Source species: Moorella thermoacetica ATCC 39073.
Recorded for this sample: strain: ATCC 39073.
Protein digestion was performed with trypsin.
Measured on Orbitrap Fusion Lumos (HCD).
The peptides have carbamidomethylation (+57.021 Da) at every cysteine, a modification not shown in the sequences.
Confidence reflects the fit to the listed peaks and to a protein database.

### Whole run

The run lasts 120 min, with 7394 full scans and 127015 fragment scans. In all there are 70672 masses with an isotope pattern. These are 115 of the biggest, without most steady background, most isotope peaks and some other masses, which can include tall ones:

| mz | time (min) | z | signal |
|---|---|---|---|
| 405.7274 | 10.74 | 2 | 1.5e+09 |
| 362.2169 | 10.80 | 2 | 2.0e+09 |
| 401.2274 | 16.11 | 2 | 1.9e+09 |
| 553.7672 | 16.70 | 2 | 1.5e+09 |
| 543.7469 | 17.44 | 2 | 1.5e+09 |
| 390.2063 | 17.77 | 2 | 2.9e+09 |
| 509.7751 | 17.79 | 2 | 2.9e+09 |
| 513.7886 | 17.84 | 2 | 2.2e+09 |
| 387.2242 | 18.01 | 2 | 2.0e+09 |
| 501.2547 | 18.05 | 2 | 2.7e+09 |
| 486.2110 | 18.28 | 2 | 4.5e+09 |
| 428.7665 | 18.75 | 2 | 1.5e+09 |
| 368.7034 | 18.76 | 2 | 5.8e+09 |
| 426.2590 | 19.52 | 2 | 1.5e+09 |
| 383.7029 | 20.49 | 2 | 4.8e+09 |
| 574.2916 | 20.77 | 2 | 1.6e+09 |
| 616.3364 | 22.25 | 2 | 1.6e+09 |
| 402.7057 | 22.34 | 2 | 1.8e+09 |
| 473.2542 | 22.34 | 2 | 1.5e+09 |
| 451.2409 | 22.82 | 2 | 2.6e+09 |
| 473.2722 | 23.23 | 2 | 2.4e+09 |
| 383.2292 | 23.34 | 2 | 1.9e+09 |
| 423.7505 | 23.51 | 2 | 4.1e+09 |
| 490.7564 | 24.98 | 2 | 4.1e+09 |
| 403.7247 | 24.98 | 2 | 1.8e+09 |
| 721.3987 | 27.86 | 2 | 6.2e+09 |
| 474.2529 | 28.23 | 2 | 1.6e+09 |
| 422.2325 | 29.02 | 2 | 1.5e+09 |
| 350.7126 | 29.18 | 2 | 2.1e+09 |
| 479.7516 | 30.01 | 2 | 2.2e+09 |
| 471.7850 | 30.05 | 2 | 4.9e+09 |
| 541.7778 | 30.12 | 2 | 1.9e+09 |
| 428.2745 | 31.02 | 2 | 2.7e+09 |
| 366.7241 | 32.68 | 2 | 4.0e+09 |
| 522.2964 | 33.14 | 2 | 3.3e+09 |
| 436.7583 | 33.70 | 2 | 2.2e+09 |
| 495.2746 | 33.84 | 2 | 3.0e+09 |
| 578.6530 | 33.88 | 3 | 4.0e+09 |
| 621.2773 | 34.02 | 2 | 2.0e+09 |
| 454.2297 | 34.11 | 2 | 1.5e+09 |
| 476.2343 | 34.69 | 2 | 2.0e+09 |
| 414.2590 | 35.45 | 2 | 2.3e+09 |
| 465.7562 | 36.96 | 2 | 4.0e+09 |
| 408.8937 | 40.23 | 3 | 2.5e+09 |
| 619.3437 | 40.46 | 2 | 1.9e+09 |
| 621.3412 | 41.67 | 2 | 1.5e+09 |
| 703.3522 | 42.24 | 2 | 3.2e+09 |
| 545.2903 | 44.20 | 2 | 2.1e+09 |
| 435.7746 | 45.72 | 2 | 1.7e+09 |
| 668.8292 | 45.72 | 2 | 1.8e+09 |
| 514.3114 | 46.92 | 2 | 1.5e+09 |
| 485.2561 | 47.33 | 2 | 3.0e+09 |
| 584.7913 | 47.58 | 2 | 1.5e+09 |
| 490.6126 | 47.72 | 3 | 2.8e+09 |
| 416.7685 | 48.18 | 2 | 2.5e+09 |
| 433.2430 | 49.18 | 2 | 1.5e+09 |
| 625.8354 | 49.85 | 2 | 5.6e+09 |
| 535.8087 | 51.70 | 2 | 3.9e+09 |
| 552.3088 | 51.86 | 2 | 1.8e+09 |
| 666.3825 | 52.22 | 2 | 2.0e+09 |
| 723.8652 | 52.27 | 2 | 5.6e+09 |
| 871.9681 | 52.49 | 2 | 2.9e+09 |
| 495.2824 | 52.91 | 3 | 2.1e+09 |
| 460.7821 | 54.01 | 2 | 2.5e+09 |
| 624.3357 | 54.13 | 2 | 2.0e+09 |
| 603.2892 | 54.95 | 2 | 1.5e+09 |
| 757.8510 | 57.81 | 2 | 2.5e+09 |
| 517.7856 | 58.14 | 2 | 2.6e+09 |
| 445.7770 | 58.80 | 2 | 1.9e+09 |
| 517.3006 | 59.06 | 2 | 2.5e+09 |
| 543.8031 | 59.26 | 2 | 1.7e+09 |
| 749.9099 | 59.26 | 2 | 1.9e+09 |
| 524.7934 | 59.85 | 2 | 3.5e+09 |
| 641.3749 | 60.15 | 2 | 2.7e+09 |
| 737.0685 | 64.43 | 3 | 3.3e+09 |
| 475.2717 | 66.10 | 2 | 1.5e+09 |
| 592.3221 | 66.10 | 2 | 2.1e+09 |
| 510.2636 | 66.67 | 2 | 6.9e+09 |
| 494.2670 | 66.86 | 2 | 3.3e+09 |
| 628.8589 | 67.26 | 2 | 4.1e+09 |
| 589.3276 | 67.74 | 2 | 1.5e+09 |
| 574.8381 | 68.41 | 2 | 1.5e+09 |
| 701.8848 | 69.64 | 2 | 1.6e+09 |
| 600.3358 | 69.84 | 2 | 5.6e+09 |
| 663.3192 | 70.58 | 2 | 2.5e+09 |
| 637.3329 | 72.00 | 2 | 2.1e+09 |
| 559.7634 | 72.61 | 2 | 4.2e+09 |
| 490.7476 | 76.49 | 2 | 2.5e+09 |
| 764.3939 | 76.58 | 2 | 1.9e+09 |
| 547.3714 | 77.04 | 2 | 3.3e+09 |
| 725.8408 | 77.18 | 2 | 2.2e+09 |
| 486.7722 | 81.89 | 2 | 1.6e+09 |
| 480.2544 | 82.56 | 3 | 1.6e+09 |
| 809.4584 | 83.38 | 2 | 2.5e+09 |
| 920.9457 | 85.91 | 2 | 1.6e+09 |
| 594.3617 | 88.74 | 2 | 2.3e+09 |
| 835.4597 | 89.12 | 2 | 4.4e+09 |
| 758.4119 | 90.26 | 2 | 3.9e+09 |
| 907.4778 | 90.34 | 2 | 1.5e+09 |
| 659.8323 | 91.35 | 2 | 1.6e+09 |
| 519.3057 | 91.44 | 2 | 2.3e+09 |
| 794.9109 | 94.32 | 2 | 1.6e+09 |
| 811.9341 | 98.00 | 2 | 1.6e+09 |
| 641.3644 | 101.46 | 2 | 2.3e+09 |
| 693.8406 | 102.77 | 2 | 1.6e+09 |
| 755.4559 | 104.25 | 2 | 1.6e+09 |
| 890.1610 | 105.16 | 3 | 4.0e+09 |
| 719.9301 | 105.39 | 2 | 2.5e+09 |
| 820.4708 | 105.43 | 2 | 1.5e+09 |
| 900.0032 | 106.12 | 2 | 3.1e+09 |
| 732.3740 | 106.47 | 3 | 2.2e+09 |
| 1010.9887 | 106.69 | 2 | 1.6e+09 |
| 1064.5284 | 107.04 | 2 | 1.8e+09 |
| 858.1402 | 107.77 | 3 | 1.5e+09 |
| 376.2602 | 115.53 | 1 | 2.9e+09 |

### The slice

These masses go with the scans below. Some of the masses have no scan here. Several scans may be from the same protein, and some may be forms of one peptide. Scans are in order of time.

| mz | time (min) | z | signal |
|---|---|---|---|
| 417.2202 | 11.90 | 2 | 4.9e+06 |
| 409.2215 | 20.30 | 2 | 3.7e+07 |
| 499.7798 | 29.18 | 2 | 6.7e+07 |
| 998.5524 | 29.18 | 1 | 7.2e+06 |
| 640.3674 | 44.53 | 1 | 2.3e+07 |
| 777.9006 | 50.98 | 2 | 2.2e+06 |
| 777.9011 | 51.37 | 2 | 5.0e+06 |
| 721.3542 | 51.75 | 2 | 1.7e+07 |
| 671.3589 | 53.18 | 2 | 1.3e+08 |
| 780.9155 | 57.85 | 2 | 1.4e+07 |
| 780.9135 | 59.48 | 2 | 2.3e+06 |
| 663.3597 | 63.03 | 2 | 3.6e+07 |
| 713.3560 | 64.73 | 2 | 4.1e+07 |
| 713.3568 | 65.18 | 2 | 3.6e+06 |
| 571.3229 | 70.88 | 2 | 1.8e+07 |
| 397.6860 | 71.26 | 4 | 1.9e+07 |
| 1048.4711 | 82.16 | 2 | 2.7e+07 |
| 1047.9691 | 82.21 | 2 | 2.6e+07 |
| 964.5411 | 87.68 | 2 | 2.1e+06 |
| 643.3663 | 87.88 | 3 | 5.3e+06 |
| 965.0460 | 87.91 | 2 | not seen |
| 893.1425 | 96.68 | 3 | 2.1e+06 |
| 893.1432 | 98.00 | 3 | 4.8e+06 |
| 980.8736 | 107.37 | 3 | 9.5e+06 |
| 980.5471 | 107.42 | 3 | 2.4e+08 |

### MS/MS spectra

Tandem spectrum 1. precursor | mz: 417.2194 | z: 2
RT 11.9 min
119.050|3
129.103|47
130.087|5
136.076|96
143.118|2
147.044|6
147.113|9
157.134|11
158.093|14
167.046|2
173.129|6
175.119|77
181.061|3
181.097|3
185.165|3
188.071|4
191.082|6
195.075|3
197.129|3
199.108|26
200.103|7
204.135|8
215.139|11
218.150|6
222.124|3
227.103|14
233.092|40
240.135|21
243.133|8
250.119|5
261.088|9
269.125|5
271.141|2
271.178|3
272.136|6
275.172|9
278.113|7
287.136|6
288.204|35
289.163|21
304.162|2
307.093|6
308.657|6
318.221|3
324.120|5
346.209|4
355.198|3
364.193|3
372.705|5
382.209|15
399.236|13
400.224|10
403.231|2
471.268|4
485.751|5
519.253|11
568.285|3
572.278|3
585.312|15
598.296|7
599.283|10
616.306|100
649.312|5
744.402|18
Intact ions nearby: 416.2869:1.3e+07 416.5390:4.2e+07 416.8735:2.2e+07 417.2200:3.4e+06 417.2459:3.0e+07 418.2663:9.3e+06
Assigned peaks: y1 175.119, y5-CH4SO 585.312, y1-NH3 158.093, a2 157.134, y5 649.312, y4-CH4SO 471.268, a3 271.178
Peptide call: ALNNVM[+15.9949]R
Confidence in the match: 80%
From: Peptidase M20D, amidohydrolase (Moth_1962, Q2RH29), if the peptide is right

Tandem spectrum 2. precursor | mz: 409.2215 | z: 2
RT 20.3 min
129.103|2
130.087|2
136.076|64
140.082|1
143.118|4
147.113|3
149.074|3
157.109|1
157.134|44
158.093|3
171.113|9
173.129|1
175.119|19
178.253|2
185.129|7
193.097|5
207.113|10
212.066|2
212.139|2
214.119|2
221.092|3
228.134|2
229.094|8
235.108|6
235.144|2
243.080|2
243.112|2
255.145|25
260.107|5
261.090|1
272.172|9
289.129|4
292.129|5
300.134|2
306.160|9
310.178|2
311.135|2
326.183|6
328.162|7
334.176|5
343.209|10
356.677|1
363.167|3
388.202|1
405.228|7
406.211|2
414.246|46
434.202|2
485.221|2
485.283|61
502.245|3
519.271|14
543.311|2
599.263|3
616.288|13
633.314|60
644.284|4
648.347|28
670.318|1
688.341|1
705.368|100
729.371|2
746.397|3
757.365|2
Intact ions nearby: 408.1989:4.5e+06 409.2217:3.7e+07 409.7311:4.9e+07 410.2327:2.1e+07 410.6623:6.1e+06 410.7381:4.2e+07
Assigned peaks: y5 633.314, a2 157.134, y1 175.119, y4 519.271, y5-NH3 616.288, y2 306.160, y3 405.228, int. NNV 328.162, b2 185.129, y4-NH3 502.245, y1-NH3 158.093, y6 746.397, y6-NH3 729.371, y1-H2O 157.109, y3-NH3 388.202
Peptide call: ALNNVMR
Confidence in the match: 99%
From: Peptidase M20D, amidohydrolase (Moth_1962, Q2RH29)

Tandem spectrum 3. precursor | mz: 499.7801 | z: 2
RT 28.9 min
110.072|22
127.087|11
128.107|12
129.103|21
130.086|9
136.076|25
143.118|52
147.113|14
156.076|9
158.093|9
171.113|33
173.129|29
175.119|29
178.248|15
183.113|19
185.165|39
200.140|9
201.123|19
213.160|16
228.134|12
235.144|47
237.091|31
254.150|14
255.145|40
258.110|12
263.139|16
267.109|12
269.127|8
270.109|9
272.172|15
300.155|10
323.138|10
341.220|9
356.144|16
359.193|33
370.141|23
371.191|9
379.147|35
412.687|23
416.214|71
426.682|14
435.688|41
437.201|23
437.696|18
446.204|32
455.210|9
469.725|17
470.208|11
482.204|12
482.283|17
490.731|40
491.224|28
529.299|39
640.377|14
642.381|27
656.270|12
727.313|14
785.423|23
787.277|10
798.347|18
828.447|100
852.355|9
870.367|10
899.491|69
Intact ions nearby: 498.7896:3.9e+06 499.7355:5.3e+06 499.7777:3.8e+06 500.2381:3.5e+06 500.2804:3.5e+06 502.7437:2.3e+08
Assigned peaks: y8 828.447, y4 416.214, y9 899.491, a2 143.118, y5 529.299, y3 359.193, b2 171.113, y6 642.381, y1-H2O 129.103, y1 147.113, b3 228.134, int. AGE 258.110, int. GEI 300.155, a3 200.140, int. GPD 270.109, int. AGEI 371.191, y1-NH3 130.086
Peptide call: VAGEILGPDK
Confidence in the match: 99%
From: Peptidase M20D, amidohydrolase (Moth_1962, Q2RH29)

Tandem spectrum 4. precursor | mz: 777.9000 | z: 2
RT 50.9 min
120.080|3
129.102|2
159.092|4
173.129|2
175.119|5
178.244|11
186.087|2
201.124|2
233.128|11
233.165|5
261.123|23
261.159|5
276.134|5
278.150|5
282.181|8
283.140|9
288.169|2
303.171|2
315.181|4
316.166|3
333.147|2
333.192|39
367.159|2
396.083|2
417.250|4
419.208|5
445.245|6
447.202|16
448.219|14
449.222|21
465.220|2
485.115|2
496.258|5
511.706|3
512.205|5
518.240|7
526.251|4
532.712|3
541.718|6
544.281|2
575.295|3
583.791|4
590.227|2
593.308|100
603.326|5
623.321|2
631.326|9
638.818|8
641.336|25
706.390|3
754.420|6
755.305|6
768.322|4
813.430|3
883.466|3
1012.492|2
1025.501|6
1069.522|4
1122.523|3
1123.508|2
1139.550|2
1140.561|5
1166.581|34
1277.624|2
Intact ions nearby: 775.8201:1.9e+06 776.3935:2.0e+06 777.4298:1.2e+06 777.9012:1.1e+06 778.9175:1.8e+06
Assigned peaks: y3 333.192, y12 1166.581, y7 641.336, int. QPG 283.140, y13-H2O^2+ 638.818, y8 754.420, a2 233.165, b2 261.159, y1 175.119, y12^2+ 583.791, y11 1069.522, y3-H2O 315.181, int. PGEEL 526.251, y3-NH3 316.166, y9 883.466, imm. F 120.080, y6 544.281, int. GGA 186.087, y7-H2O 623.321, y10 1012.492, y13-NH3 1277.624
Peptide call: IFQPGEELPPGGASR
Confidence in the match: 99%
From: Peptidase M20D, amidohydrolase (Moth_1962, Q2RH29)

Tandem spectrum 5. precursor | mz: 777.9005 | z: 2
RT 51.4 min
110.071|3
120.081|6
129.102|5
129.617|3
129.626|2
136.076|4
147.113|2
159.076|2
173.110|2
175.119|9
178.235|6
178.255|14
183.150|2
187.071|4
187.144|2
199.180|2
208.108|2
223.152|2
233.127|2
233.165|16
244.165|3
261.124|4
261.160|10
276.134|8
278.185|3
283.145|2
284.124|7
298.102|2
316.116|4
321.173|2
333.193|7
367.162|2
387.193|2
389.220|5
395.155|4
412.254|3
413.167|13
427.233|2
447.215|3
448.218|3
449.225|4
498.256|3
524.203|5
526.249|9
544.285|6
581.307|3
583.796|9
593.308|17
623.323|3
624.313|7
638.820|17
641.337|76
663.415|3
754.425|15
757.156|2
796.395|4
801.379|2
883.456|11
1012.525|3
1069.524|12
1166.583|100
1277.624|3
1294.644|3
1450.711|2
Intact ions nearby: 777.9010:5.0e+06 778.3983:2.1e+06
Same precursor as scan 4. Recurring here: that scan's y3, y6, y7, y8, y9, y11, y12 and y12^2+.
Assigned peaks: y12 1166.583, y7 641.337, y13-H2O^2+ 638.820, a2 233.165, y8 754.425, int. PGEE 413.167, y11 1069.524, y9 883.456, b2 261.160, int. PGEEL 526.249, y12^2+ 583.796, y1 175.119, int. FQ 276.134, y3 333.193, y7-NH3 624.313, int. PGE 284.124, y6 544.285, imm. F 120.081, b3 389.220, int. GEE 316.116, int. GE 187.071, y13-NH3 1277.624, y7-H2O 623.323, y13 1294.644, b7 801.379, y7^2+ 321.173, int. AS 159.076, int. GEE-H2O 298.102
Peptide call: IFQPGEELPPGGASR
Confidence in the match: 99%
From: Peptidase M20D, amidohydrolase (Moth_1962, Q2RH29)

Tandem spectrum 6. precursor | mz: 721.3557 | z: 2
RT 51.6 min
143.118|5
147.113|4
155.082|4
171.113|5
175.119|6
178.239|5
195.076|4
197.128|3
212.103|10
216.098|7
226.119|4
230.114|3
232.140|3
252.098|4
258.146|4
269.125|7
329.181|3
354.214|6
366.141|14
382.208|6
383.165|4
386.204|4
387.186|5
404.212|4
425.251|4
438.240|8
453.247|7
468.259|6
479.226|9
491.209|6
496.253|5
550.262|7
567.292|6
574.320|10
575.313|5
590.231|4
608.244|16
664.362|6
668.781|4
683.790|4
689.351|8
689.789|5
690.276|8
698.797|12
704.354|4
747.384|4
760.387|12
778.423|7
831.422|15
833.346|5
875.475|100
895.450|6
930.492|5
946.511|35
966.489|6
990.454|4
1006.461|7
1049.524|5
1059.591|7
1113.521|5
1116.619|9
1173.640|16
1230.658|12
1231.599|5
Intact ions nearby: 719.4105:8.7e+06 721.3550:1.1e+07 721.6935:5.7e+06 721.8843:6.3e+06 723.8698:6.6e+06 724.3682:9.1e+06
Assigned peaks: parent-CH4SO^2+ 689.351, b3 216.098, y9 966.489, y8 895.450, b13-CH4SO 1231.599, y10 1113.521, y10-CH4SO 1049.524, y1 147.113, b4 329.181
Peptide call: SGAIM[+15.9949]ASADNFTIK
Confidence in the match: 90%
From: Peptidase M20D, amidohydrolase (Moth_1962, Q2RH29)
Looks chimeric with: NPGGGLAPGGGYIVGR/2 at m/z 721.38, with y1 175.119, b2 212.103, y2 232.140, b3 269.125, b5 383.165, b6 496.253, b7 567.292, y8 778.423, y9 875.475, y10 946.511, y11 1059.591, y12 1116.619, y13 1173.640, y14 1230.658

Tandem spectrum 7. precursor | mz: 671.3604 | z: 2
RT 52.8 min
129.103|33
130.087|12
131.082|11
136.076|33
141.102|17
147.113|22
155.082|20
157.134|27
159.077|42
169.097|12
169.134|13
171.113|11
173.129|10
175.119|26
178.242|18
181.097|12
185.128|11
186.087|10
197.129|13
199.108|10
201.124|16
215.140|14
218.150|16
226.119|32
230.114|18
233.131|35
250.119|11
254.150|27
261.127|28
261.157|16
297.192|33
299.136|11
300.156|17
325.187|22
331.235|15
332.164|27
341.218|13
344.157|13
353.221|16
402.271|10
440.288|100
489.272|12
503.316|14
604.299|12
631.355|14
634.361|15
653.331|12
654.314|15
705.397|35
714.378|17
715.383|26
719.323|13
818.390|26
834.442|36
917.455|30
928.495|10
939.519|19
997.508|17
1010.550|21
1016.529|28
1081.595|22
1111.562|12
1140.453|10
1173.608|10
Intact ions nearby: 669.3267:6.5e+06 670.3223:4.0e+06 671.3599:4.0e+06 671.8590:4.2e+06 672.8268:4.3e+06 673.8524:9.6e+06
Assigned peaks: b9-H2O 834.442, y1-H2O 129.103, a4 297.192, b3 226.119, y8 917.455, y9 1016.529, int. PGV 254.150, y7 818.390, b4 325.187, y1 147.113, a2 141.102, int. PGVV 353.221, y2 261.157, y6 719.323, y5 604.299, y4 489.272, b2 169.097, y1-NH3 130.087
Peptide call: APGVVVVDDLDNK picked at isotope +1
Confidence in the match: 90%
From: Aspartate-semialdehyde dehydrogenase (asd, Q2RJK9)

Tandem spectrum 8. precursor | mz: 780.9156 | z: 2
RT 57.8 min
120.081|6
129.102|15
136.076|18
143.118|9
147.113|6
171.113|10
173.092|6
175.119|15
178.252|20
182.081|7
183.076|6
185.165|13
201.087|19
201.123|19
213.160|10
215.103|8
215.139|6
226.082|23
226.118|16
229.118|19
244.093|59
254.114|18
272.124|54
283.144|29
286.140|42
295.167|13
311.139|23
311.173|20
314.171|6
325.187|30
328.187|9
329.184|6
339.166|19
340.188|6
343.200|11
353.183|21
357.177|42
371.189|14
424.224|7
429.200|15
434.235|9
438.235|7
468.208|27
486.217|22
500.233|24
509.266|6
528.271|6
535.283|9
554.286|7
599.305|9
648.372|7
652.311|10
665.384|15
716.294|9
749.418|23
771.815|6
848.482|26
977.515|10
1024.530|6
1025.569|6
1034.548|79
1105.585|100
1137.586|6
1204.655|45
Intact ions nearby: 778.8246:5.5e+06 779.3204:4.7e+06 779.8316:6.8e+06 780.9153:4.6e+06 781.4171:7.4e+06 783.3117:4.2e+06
Assigned peaks: y11 1105.585, y10 1034.548, b2 244.093, y12 1204.655, int. GEV 286.140, b3 357.177, y8 848.482, y7 749.418, b2-H2O 226.082, int. EV 229.118, int. VT 201.123, b3-H2O 339.166, y1 175.119, int. IV-CO 185.165, int. VA 171.113, int. IV 213.160, int. VA-CO 143.118, y5 535.283, y4 434.235, y6 648.372, b4-H2O 438.235, int. TL 215.139, a3 329.184
Peptide call: ENIVAGEVTLTGTTR
Confidence in the match: 99%
From: Peptidase M20D, amidohydrolase (Moth_1962, Q2RH29)

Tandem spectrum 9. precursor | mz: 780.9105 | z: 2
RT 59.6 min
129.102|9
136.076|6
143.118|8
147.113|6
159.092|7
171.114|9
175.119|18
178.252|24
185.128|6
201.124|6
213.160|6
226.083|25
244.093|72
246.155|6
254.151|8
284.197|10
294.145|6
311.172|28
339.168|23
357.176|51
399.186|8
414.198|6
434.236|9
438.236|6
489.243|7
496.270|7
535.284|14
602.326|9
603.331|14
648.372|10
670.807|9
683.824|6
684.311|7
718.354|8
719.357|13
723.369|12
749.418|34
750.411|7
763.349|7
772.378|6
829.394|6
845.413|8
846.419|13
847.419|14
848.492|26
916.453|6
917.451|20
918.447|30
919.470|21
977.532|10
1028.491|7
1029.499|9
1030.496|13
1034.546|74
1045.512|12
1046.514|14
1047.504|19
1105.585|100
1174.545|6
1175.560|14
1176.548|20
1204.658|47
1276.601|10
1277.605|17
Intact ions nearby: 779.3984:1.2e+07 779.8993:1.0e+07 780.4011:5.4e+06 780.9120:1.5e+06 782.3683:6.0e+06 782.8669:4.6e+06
Same precursor as scan 8, but 2 min later. Shared peaks include scan 8's y4, y5, y6, y7, y8, y10, y11 and y12.
Assigned peaks: y11 1105.585, y10 1034.546, b2 244.093, b3 357.176, y12 1204.658, y7 749.418, y8 848.492, b2-H2O 226.083, b3-H2O 339.168, y1 175.119, y5 535.284, y6 648.372, y9 977.532, int. IVA 284.197, int. VA 171.114, y4 434.236, int. VA-CO 143.118, int. VT 201.124, b4-H2O 438.236, int. IV 213.160
Peptide call: ENIVAGEVTLTGTTR
Confidence in the match: 90%
From: Peptidase M20D, amidohydrolase (Moth_1962, Q2RH29)

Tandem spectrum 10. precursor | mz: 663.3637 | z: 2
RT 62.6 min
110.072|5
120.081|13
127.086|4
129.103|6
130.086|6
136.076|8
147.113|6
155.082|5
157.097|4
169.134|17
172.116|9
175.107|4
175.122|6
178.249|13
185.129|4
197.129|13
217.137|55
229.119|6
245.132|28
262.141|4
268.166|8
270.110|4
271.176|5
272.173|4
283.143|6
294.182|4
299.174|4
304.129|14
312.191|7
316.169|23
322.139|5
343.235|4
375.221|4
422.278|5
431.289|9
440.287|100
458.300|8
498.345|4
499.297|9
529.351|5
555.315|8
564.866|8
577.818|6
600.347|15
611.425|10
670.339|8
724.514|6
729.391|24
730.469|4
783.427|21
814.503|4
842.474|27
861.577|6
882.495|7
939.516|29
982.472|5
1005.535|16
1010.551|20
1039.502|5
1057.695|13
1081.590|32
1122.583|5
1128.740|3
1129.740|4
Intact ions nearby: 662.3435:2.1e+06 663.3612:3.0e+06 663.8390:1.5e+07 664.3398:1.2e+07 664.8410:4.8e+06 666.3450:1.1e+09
Assigned peaks: y4 440.287, a2 217.137, y11 1081.590, y9 939.516, b2 245.132, b3 316.169, y7 783.427, y10 1010.551, int. PV-CO 169.134, int. PV 197.129, y5 555.315, y6 670.339, y8 882.495, y1 147.113, y1-NH3 130.086, y1-H2O 129.103, int. LD 229.119, y4-H2O 422.278, int. PPV 294.182, y3 343.235, int. AAGV 299.174, int. LA 185.129, int. GV 157.097
Peptide call: MLAAGVLDDPPVK
Confidence in the match: 99%
From: Peptidase M20D, amidohydrolase (Moth_1962, Q2RH29)

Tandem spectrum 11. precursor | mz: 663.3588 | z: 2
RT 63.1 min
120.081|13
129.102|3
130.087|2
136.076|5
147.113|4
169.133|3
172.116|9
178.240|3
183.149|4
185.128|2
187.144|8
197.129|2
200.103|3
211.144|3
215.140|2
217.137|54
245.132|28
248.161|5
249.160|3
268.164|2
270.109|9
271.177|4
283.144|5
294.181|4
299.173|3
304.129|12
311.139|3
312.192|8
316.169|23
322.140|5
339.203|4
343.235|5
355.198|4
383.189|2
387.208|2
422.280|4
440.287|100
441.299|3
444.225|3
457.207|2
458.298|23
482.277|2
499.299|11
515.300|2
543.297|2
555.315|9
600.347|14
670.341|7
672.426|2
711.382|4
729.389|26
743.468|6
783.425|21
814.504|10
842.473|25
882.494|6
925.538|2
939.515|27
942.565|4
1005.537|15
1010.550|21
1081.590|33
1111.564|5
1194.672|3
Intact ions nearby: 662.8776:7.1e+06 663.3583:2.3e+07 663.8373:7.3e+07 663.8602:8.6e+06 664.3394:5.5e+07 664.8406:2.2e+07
Same precursor as scan 10. Shared peaks include scan 10's y4, y5, y6, y7, y8, y9, y10 and y11.
Assigned peaks: y4 440.287, a2 217.137, y11 1081.590, b2 245.132, y9 939.515, b3 316.169, y7 783.425, y10 1010.550, y5 555.315, y6 670.341, y8 882.494, y3 343.235, int. PPV 294.181, y1 147.113, int. AAGV 299.173, y1-H2O 129.102, b5 444.225, int. AAG 200.103, int. PV-CO 169.133, y12 1194.672, int. PV 197.129, b6 543.297, a6 515.300, int. LA 185.128, b4 387.208, y1-NH3 130.087
Peptide call: MLAAGVLDDPPVK
Confidence in the match: 99%
From: Peptidase M20D, amidohydrolase (Moth_1962, Q2RH29)
Looks chimeric with: DGPLQAATIPITK/2 at m/z 662.88, with y2 248.161, b3 270.109, y4 458.298, y6 672.426, y7 743.468, y8 814.504, y9 942.565

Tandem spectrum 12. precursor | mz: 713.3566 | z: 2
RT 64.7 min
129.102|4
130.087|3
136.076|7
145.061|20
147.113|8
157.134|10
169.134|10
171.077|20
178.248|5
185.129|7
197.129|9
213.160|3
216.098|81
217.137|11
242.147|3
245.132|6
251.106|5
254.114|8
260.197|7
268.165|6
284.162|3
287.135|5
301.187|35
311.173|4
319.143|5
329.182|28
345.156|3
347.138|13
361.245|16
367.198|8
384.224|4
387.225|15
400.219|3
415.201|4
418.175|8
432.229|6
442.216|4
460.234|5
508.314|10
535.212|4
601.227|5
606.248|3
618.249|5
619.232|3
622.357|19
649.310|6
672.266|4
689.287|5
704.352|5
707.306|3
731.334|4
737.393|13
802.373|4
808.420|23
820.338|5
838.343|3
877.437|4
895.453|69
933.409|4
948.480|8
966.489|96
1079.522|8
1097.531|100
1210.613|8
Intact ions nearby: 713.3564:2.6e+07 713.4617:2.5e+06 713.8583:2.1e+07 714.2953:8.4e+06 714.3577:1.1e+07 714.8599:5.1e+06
Relative to scan 6, this peptide measures about 16.00 Da lighter. The peaks in common include scan 6's b3, b4, y1, y8 and y9. Moved by the same mass: scan 6's y10 to 1097.531.
Assigned peaks: y10 1097.531, y9 966.489, b3 216.098, y8 895.453, a4 301.187, b4 329.182, y7 808.420, b2 145.061, y5 622.357, y3 361.245, int. IM-CO 217.137, int. AI-CO 157.134, y4 508.314, y1 147.113, y11 1210.613, y10-H2O 1079.522, y9-H2O 948.480, y2 260.197, int. AI 185.129, int. IM 245.132, parent-H2O^2+ 704.352, y1-H2O 129.102, b4-H2O 311.173, b5-H2O 442.216, y8-H2O 877.437, y1-NH3 130.087
Peptide call: SGAIMASADNFTIK
Confidence in the match: 99%
From: Peptidase M20D, amidohydrolase (Moth_1962, Q2RH29)

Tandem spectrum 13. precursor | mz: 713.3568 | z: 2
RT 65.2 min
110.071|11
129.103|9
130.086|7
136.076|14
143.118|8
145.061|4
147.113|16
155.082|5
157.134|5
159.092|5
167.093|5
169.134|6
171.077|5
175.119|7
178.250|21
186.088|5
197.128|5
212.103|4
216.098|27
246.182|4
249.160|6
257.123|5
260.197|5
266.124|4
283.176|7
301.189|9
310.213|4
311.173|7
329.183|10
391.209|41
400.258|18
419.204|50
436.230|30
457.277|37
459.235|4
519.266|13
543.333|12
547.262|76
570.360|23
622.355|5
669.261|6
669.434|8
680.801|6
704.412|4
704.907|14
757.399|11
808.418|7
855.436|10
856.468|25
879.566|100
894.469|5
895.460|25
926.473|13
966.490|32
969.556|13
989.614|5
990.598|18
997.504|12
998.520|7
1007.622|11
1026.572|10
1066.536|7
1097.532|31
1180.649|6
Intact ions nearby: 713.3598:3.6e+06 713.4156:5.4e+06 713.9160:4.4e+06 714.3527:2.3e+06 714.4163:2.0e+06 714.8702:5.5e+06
The same precursor as scan 12. Shared peaks include scan 12's b4, y1, y2, y5, y7, y8, y9 and y10.
Assigned peaks: y9 966.490, y10 1097.532, b3 216.098, y8 895.460, y1 147.113, b4 329.183, a4 301.189, y1-H2O 129.103, y1-NH3 130.086, y7 808.418, b4-H2O 311.173, y2 260.197, y5 622.355, b2 145.061
Peptide call: SGAIMASADNFTIK
Confidence in the match: 99%
From: Peptidase M20D, amidohydrolase (Moth_1962, Q2RH29)

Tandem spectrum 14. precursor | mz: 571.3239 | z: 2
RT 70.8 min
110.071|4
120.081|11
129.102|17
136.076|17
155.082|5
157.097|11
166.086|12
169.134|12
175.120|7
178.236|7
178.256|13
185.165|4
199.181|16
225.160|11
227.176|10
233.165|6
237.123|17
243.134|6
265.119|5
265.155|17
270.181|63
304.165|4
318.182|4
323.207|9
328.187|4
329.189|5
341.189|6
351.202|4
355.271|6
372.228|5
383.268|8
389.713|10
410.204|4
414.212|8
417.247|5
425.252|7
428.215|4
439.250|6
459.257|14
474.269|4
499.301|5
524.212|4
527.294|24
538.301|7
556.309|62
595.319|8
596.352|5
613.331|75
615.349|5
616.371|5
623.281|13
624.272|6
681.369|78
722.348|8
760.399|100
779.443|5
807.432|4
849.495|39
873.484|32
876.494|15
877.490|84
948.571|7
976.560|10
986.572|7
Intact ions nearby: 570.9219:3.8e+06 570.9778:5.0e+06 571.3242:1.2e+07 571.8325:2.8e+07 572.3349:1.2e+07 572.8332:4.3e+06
Assigned peaks: b8 877.490, b6 681.369, a8 849.495, b4 527.294, y2 265.155, y1 166.086, imm. F 120.081, b7^2+ 389.713, b9 976.560, b3 414.212, a9 948.571, b8^2+ 439.250, b6^2+ 341.189, y6 615.349, a4 499.301, b5-NH3^2+ 304.165, int. PGPV 351.202
Peptide call: RQELPGPVVF
Confidence in the match: 98%
From: Peptidase M20D, amidohydrolase (Moth_1962, Q2RH29)

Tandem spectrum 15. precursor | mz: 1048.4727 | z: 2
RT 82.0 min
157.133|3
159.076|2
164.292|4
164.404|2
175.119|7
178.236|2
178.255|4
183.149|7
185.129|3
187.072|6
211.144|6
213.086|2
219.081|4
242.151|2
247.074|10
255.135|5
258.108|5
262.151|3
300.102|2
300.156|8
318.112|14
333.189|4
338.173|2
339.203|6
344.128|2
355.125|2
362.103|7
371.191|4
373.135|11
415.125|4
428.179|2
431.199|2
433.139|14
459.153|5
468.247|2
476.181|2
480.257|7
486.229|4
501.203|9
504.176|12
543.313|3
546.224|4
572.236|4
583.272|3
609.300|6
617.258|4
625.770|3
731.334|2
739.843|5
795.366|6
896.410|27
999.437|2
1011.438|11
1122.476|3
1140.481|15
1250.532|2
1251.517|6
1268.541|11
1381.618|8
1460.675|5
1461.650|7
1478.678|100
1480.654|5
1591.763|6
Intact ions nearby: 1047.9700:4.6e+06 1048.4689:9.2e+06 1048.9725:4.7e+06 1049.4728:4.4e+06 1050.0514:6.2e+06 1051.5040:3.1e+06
Assigned peaks: y13 1478.678, y8 896.410, y10 1140.481, b4 433.139, b3 318.112, b5 504.176, y11 1268.541, int. QED 373.135, y9 1011.438, int. DM 247.074, int. DAL 300.156, y12 1381.618, y4 480.257, int. LP-CO 183.149, int. DMD 362.103, y1 175.119, y13-NH3 1461.650, y5 609.300, y11-NH3 1251.517, b2 187.072, int. LP 211.144, y14 1591.763, int. PLQ 339.203, y7 795.366, y13^2+ 739.843, y13-H2O 1460.675, int. QE 258.108, b6 617.258, int. LQE 371.191, int. DM-CO 219.081, y3 333.189, b4-H2O 415.125, int. AL 185.129, int. AL-CO 157.133, int. PLQED 583.272, y10-H2O 1122.476, y2 262.151, y11-H2O^2+ 625.770, int. QED-H2O 355.125, a5 476.181, y11-H2O 1250.532, int. MDAL 431.199, a2 159.076, int. PLQE 468.247, int. LQ 242.151, b3-H2O 300.102, y13-NH3^2+ 731.334
Peptide call: ADMDALPLQEDTGEEFASR picked at isotope +1
Confidence in the match: 99%
From: Peptidase M20D, amidohydrolase (Moth_1962, Q2RH29)

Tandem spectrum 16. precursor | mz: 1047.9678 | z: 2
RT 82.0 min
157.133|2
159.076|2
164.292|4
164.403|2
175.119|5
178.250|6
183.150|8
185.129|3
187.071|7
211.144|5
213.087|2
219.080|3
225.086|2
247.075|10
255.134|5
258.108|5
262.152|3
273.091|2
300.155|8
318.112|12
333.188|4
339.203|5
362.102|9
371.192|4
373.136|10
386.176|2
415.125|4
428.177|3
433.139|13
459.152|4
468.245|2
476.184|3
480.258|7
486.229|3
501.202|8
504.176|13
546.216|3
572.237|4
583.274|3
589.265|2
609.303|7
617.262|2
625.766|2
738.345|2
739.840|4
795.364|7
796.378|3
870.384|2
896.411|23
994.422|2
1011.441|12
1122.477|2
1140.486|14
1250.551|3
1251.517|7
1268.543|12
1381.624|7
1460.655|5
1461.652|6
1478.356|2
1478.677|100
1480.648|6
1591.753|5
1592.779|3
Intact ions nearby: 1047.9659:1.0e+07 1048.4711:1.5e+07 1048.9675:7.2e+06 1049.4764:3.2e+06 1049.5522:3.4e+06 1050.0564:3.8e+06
Assigned peaks: y13 1478.677, y8 896.411, y10 1140.486, b5 504.176, b4 433.139, b3 318.112, y9 1011.441, y11 1268.543, int. DM 247.075, int. QED 373.136, int. DMD 362.102, int. DAL 300.155, int. LP-CO 183.150, y4 480.258, y5 609.303, y7 795.364, y11-NH3 1251.517, b2 187.071, y12 1381.624, y13-NH3 1461.652, y14 1591.753, int. LP 211.144, int. PLQ 339.203, int. QE 258.108, y13-H2O 1460.655, y1 175.119, b4-H2O 415.125, y3 333.188, int. LQE 371.192, y13^2+ 739.840, y14^2+ 796.378, int. AL 185.129, y2 262.152, int. PLQED 583.274, a5 476.184, int. DM-CO 219.080, b6 617.262, int. PLQE 468.245, a2 159.076, int. AL-CO 157.133, y11-H2O^2+ 625.766, a6 589.265, y6 738.345, y10-H2O 1122.477, y9-NH3 994.422
Peptide call: ADMDALPLQEDTGEEFASR
Confidence in the match: 99%
From: Peptidase M20D, amidohydrolase (Moth_1962, Q2RH29)

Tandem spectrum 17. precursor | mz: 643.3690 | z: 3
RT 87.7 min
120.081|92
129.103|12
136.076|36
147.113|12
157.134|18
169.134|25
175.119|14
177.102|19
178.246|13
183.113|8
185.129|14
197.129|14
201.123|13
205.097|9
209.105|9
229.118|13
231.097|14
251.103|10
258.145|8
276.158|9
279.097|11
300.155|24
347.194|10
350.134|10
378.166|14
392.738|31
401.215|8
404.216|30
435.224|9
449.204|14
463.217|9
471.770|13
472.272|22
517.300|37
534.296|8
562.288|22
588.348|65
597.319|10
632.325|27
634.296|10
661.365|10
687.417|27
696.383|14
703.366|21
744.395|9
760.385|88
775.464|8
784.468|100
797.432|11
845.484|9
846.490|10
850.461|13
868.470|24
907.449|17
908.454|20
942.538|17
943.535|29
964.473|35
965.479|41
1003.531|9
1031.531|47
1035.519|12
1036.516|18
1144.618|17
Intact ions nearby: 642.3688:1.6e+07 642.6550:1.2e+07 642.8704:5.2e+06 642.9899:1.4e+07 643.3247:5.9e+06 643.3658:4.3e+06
Assigned peaks: y8 784.468, imm. F 120.081, y6 588.348, b10 1031.531, imm. Y 136.076, y8^2+ 392.738, y7 687.417, b9 868.470, b11 1144.618, b7 696.383, y1 175.119, b9-H2O 850.461, b8 797.432, b6 597.319, int. VTAY 435.224, a10 1003.531, int. VGT 258.145
Peptide call: AAFGLHVTAYLPVGTVGVR
Confidence in the match: 90%
From: Peptidase M20D, amidohydrolase (Moth_1962, Q2RH29)

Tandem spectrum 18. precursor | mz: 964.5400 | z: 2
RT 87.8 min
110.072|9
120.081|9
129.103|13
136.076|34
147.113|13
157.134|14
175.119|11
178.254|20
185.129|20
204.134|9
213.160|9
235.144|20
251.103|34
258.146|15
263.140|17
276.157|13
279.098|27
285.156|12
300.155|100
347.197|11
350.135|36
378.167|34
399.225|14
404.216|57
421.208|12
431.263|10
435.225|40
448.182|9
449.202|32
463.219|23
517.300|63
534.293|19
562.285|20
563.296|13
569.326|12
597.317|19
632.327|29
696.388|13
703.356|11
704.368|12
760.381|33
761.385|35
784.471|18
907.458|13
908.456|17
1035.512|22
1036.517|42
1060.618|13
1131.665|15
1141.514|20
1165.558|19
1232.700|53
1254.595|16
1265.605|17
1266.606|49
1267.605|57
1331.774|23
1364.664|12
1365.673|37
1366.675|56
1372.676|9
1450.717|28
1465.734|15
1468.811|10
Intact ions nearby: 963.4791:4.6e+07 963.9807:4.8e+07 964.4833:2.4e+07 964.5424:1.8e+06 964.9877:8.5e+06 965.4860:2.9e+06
The same neutral mass as scan 17, at another charge and at about the same time. The peaks in common include scan 17's b6, b7, y1 and y8.
Assigned peaks: y12 1232.700, imm. Y 136.076, y13 1331.774, b6 597.317, y8 784.471, y11 1131.665, b7 696.388, y10 1060.618, a6 569.326, y1 175.119, y14 1468.811, imm. H 110.072, imm. F 120.081
Peptide call: AAFGLHVTAYLPVGTVGVR
Confidence in the match: 90%
From: Peptidase M20D, amidohydrolase (Moth_1962, Q2RH29)

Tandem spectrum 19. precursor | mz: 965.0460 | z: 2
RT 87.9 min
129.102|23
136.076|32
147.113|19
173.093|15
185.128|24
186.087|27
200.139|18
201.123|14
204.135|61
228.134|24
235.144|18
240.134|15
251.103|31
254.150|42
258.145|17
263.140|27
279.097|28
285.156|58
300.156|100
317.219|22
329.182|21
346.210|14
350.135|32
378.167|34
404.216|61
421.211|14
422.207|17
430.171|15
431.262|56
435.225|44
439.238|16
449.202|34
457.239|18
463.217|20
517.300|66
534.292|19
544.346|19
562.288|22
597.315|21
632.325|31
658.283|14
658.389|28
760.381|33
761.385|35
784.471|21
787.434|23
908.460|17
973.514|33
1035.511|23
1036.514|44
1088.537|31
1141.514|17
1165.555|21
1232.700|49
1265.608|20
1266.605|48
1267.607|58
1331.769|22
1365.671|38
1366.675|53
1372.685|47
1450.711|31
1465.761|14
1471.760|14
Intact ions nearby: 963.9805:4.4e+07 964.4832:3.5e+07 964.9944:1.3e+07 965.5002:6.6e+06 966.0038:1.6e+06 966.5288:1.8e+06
Assigned peaks: y12 1232.700, imm. Y 136.076, y13 1331.769, b6 597.315, y8 784.471
Peptide call: AAFGLHVTAYLPVGTVGVR picked at isotope +1
Confidence in the match: 55%
From: Peptidase M20D, amidohydrolase (Moth_1962, Q2RH29), if the peptide is right

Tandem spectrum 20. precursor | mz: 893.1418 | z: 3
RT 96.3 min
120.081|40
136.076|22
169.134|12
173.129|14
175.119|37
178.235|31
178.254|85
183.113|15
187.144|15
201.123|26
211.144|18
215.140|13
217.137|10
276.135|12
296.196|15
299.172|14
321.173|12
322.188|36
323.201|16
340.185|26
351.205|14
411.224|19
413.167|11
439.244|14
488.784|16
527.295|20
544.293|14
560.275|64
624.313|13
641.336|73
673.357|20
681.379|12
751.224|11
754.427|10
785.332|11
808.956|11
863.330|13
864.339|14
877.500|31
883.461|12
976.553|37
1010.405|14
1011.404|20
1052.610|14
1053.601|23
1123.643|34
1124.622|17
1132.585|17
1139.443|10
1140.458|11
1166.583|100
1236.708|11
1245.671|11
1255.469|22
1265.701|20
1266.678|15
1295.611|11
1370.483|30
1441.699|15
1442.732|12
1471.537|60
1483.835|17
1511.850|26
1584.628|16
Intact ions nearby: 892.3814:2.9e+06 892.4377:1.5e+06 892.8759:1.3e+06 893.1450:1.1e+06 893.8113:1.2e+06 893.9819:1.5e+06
Relative to scan 5, the neutral mass is about 1122.62 Da heavier. Shared peaks include that scan's y1, y6, y7, y7^2+, y8, y9 and y12. Moved by the same mass: scan 5's b3 to 1511.850 (b13 here).
Assigned peaks: y12 1166.583, y7 641.336, imm. F 120.081, b9 976.553, y1 175.119, b10 1123.643, b8 877.500, int. ELP 340.185, b13 1511.850, b4 527.295, y22^2+ 1132.585, b9^2+ 488.784, int. PVV 296.196, y14 1441.699, b8^2+ 439.244, int. PGPV 351.205, y6 544.293, y7-NH3 624.313, b6 681.379, y7^2+ 321.173, y9 883.461, int. PGEE 413.167, b11 1236.708, y8 754.427
Peptide call: RQELPGPVVFIFQPGEELPPGGASR
Confidence in the match: 99%
From: Peptidase M20D, amidohydrolase (Moth_1962, Q2RH29)

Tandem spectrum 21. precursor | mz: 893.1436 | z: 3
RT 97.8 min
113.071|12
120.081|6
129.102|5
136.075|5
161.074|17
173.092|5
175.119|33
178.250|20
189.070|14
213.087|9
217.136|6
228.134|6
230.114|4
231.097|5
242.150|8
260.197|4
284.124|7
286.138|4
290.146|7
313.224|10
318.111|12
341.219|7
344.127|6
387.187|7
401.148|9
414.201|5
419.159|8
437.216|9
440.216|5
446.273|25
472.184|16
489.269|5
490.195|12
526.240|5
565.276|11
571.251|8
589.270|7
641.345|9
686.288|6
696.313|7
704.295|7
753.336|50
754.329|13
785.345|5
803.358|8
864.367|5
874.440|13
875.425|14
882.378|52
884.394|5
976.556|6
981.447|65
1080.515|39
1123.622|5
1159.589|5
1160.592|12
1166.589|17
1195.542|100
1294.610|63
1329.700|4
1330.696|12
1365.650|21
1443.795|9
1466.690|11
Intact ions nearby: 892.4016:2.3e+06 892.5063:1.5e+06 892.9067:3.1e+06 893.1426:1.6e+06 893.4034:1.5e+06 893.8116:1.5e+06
Same precursor as scan 20, but 2 min later. Shared peaks include scan 20's b9, b10, y1, y7 and y12.
Assigned peaks: y1 175.119, y12 1166.589, y7 641.345, b9 976.556, imm. F 120.081, b10 1123.622, b3 414.201
Peptide call: RQELPGPVVFIFQPGEELPPGGASR
Confidence in the match: 90%
From: Peptidase M20D, amidohydrolase (Moth_1962, Q2RH29)
Looks chimeric with: GMETAVDVVEGMQFDR/2 at m/z 892.40, with b2 189.070, y2 290.146, b3 318.111, b4 419.159, y3 437.216, b5 490.195, y4 565.276, y5 696.313, b7 704.295, y6 753.336, b8 803.358, y7 882.378, y8 981.447, y9 1080.515, y10 1195.542, y11 1294.610, y12 1365.650, y13 1466.690

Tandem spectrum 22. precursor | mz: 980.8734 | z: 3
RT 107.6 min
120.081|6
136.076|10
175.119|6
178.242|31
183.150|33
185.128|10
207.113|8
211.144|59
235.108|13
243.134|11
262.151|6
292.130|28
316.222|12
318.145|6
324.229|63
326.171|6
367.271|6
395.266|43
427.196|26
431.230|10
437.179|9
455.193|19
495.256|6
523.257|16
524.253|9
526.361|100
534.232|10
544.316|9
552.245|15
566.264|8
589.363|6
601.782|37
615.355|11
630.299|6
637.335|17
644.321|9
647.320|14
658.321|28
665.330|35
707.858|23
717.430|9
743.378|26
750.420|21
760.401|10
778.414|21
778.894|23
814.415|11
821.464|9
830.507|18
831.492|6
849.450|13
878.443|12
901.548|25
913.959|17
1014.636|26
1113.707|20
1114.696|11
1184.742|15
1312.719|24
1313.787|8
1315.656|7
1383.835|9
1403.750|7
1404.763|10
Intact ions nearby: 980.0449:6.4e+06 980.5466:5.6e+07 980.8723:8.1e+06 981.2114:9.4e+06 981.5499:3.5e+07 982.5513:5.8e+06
Assigned peaks: b13^2+ 601.782, b14^2+ 658.321, y9 1014.636, b16^2+ 743.378, y8 901.548, b17^2+ 778.894, b15^2+ 707.858, y10 1113.707, y7 830.507, b20^2+ 913.959, y11 1184.742, b19^2+ 878.443, b18^2+ 814.415, y13 1383.835, y6 717.430, b12^2+ 566.264, b14 1315.656, y2 262.151, y5 589.363, y1 175.119
Peptide call: TSHGASPHLGADAIVAAAQAVLALQTIISR picked at isotope +1
Confidence in the match: 99%
From: Peptidase M20D, amidohydrolase (Moth_1962, Q2RH29)

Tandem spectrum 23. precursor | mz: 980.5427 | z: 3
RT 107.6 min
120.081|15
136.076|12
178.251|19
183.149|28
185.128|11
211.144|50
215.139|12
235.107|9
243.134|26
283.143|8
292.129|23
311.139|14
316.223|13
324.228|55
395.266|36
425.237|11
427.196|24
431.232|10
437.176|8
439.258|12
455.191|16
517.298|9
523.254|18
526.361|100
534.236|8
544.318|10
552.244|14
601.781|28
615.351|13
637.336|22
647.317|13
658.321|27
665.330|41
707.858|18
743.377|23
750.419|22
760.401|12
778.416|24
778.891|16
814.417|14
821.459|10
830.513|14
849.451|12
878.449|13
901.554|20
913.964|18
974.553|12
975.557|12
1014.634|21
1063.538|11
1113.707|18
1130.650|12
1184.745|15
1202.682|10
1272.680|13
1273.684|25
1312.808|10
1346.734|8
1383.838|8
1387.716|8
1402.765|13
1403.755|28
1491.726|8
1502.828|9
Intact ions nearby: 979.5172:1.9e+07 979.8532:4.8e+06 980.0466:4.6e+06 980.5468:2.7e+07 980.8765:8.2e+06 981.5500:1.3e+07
Assigned peaks: b13^2+ 601.781, b14^2+ 658.321, b16^2+ 743.377, y9 1014.634, y8 901.554, b20^2+ 913.964, y10 1113.707, b15^2+ 707.858, b17^2+ 778.891, y11 1184.745, b18^2+ 814.417, y7 830.513, b19^2+ 878.449, parent-H2O^3+ 974.553, y12 1312.808, y13 1383.838
Peptide call: TSHGASPHLGADAIVAAAQAVLALQTIISR
Confidence in the match: 90%
From: Peptidase M20D, amidohydrolase (Moth_1962, Q2RH29)

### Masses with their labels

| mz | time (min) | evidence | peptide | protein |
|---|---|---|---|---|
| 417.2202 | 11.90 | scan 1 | ALNNVM[+15.9949]R (uncertain) | Peptidase M20D, amidohydrolase (Q2RH29), if the peptide is right |
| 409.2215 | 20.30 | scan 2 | ALNNVMR | Peptidase M20D, amidohydrolase (Q2RH29) |
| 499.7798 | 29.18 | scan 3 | VAGEILGPDK | Peptidase M20D, amidohydrolase (Q2RH29) |
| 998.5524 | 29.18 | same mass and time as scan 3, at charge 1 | VAGEILGPDK | Peptidase M20D, amidohydrolase (Q2RH29) |
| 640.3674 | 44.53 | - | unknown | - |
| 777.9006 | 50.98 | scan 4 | IFQPGEELPPGGASR | Peptidase M20D, amidohydrolase (Q2RH29) |
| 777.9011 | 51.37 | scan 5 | IFQPGEELPPGGASR | Peptidase M20D, amidohydrolase (Q2RH29) |
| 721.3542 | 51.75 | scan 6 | SGAIM[+15.9949]ASADNFTIK | Peptidase M20D, amidohydrolase (Q2RH29) |
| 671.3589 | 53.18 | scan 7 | APGVVVVDDLDNK picked at isotope +1 | asd |
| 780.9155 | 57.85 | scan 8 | ENIVAGEVTLTGTTR | Peptidase M20D, amidohydrolase (Q2RH29) |
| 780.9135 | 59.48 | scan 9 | ENIVAGEVTLTGTTR | Peptidase M20D, amidohydrolase (Q2RH29) |
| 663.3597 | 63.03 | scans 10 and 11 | MLAAGVLDDPPVK | Peptidase M20D, amidohydrolase (Q2RH29) |
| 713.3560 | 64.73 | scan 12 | SGAIMASADNFTIK | Peptidase M20D, amidohydrolase (Q2RH29) |
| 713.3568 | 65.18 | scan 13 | SGAIMASADNFTIK | Peptidase M20D, amidohydrolase (Q2RH29) |
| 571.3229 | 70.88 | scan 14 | RQELPGPVVF | Peptidase M20D, amidohydrolase (Q2RH29) |
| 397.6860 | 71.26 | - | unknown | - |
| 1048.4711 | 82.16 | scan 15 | ADMDALPLQEDTGEEFASR picked at isotope +1 | Peptidase M20D, amidohydrolase (Q2RH29) |
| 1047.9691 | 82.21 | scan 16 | ADMDALPLQEDTGEEFASR | Peptidase M20D, amidohydrolase (Q2RH29) |
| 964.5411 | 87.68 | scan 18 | AAFGLHVTAYLPVGTVGVR | Peptidase M20D, amidohydrolase (Q2RH29) |
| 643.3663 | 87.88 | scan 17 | AAFGLHVTAYLPVGTVGVR | Peptidase M20D, amidohydrolase (Q2RH29) |
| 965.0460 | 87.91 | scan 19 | AAFGLHVTAYLPVGTVGVR picked at isotope +1 (uncertain) | Peptidase M20D, amidohydrolase (Q2RH29), if the peptide is right |
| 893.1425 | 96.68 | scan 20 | RQELPGPVVFIFQPGEELPPGGASR | Peptidase M20D, amidohydrolase (Q2RH29) |
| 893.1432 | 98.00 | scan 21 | RQELPGPVVFIFQPGEELPPGGASR | Peptidase M20D, amidohydrolase (Q2RH29) |
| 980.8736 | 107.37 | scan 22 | TSHGASPHLGADAIVAAAQAVLALQTIISR picked at isotope +1 | Peptidase M20D, amidohydrolase (Q2RH29) |
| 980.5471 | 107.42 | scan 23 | TSHGASPHLGADAIVAAAQAVLALQTIISR | Peptidase M20D, amidohydrolase (Q2RH29) |

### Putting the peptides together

- Scans 2, 3, 4, 5, 6, 8, 9, 10, 11, 12, 13, 14, 15, 16, 17, 18, 20, 21, 22 and 23: 11 peptides of Peptidase M20D, amidohydrolase (Moth_1962, Q2RH29). These scans cover residues 79-97, 125-195, 200-229, 250-271 and 317-326 of its 396 residues. Scans 1 and 19 may belong here too.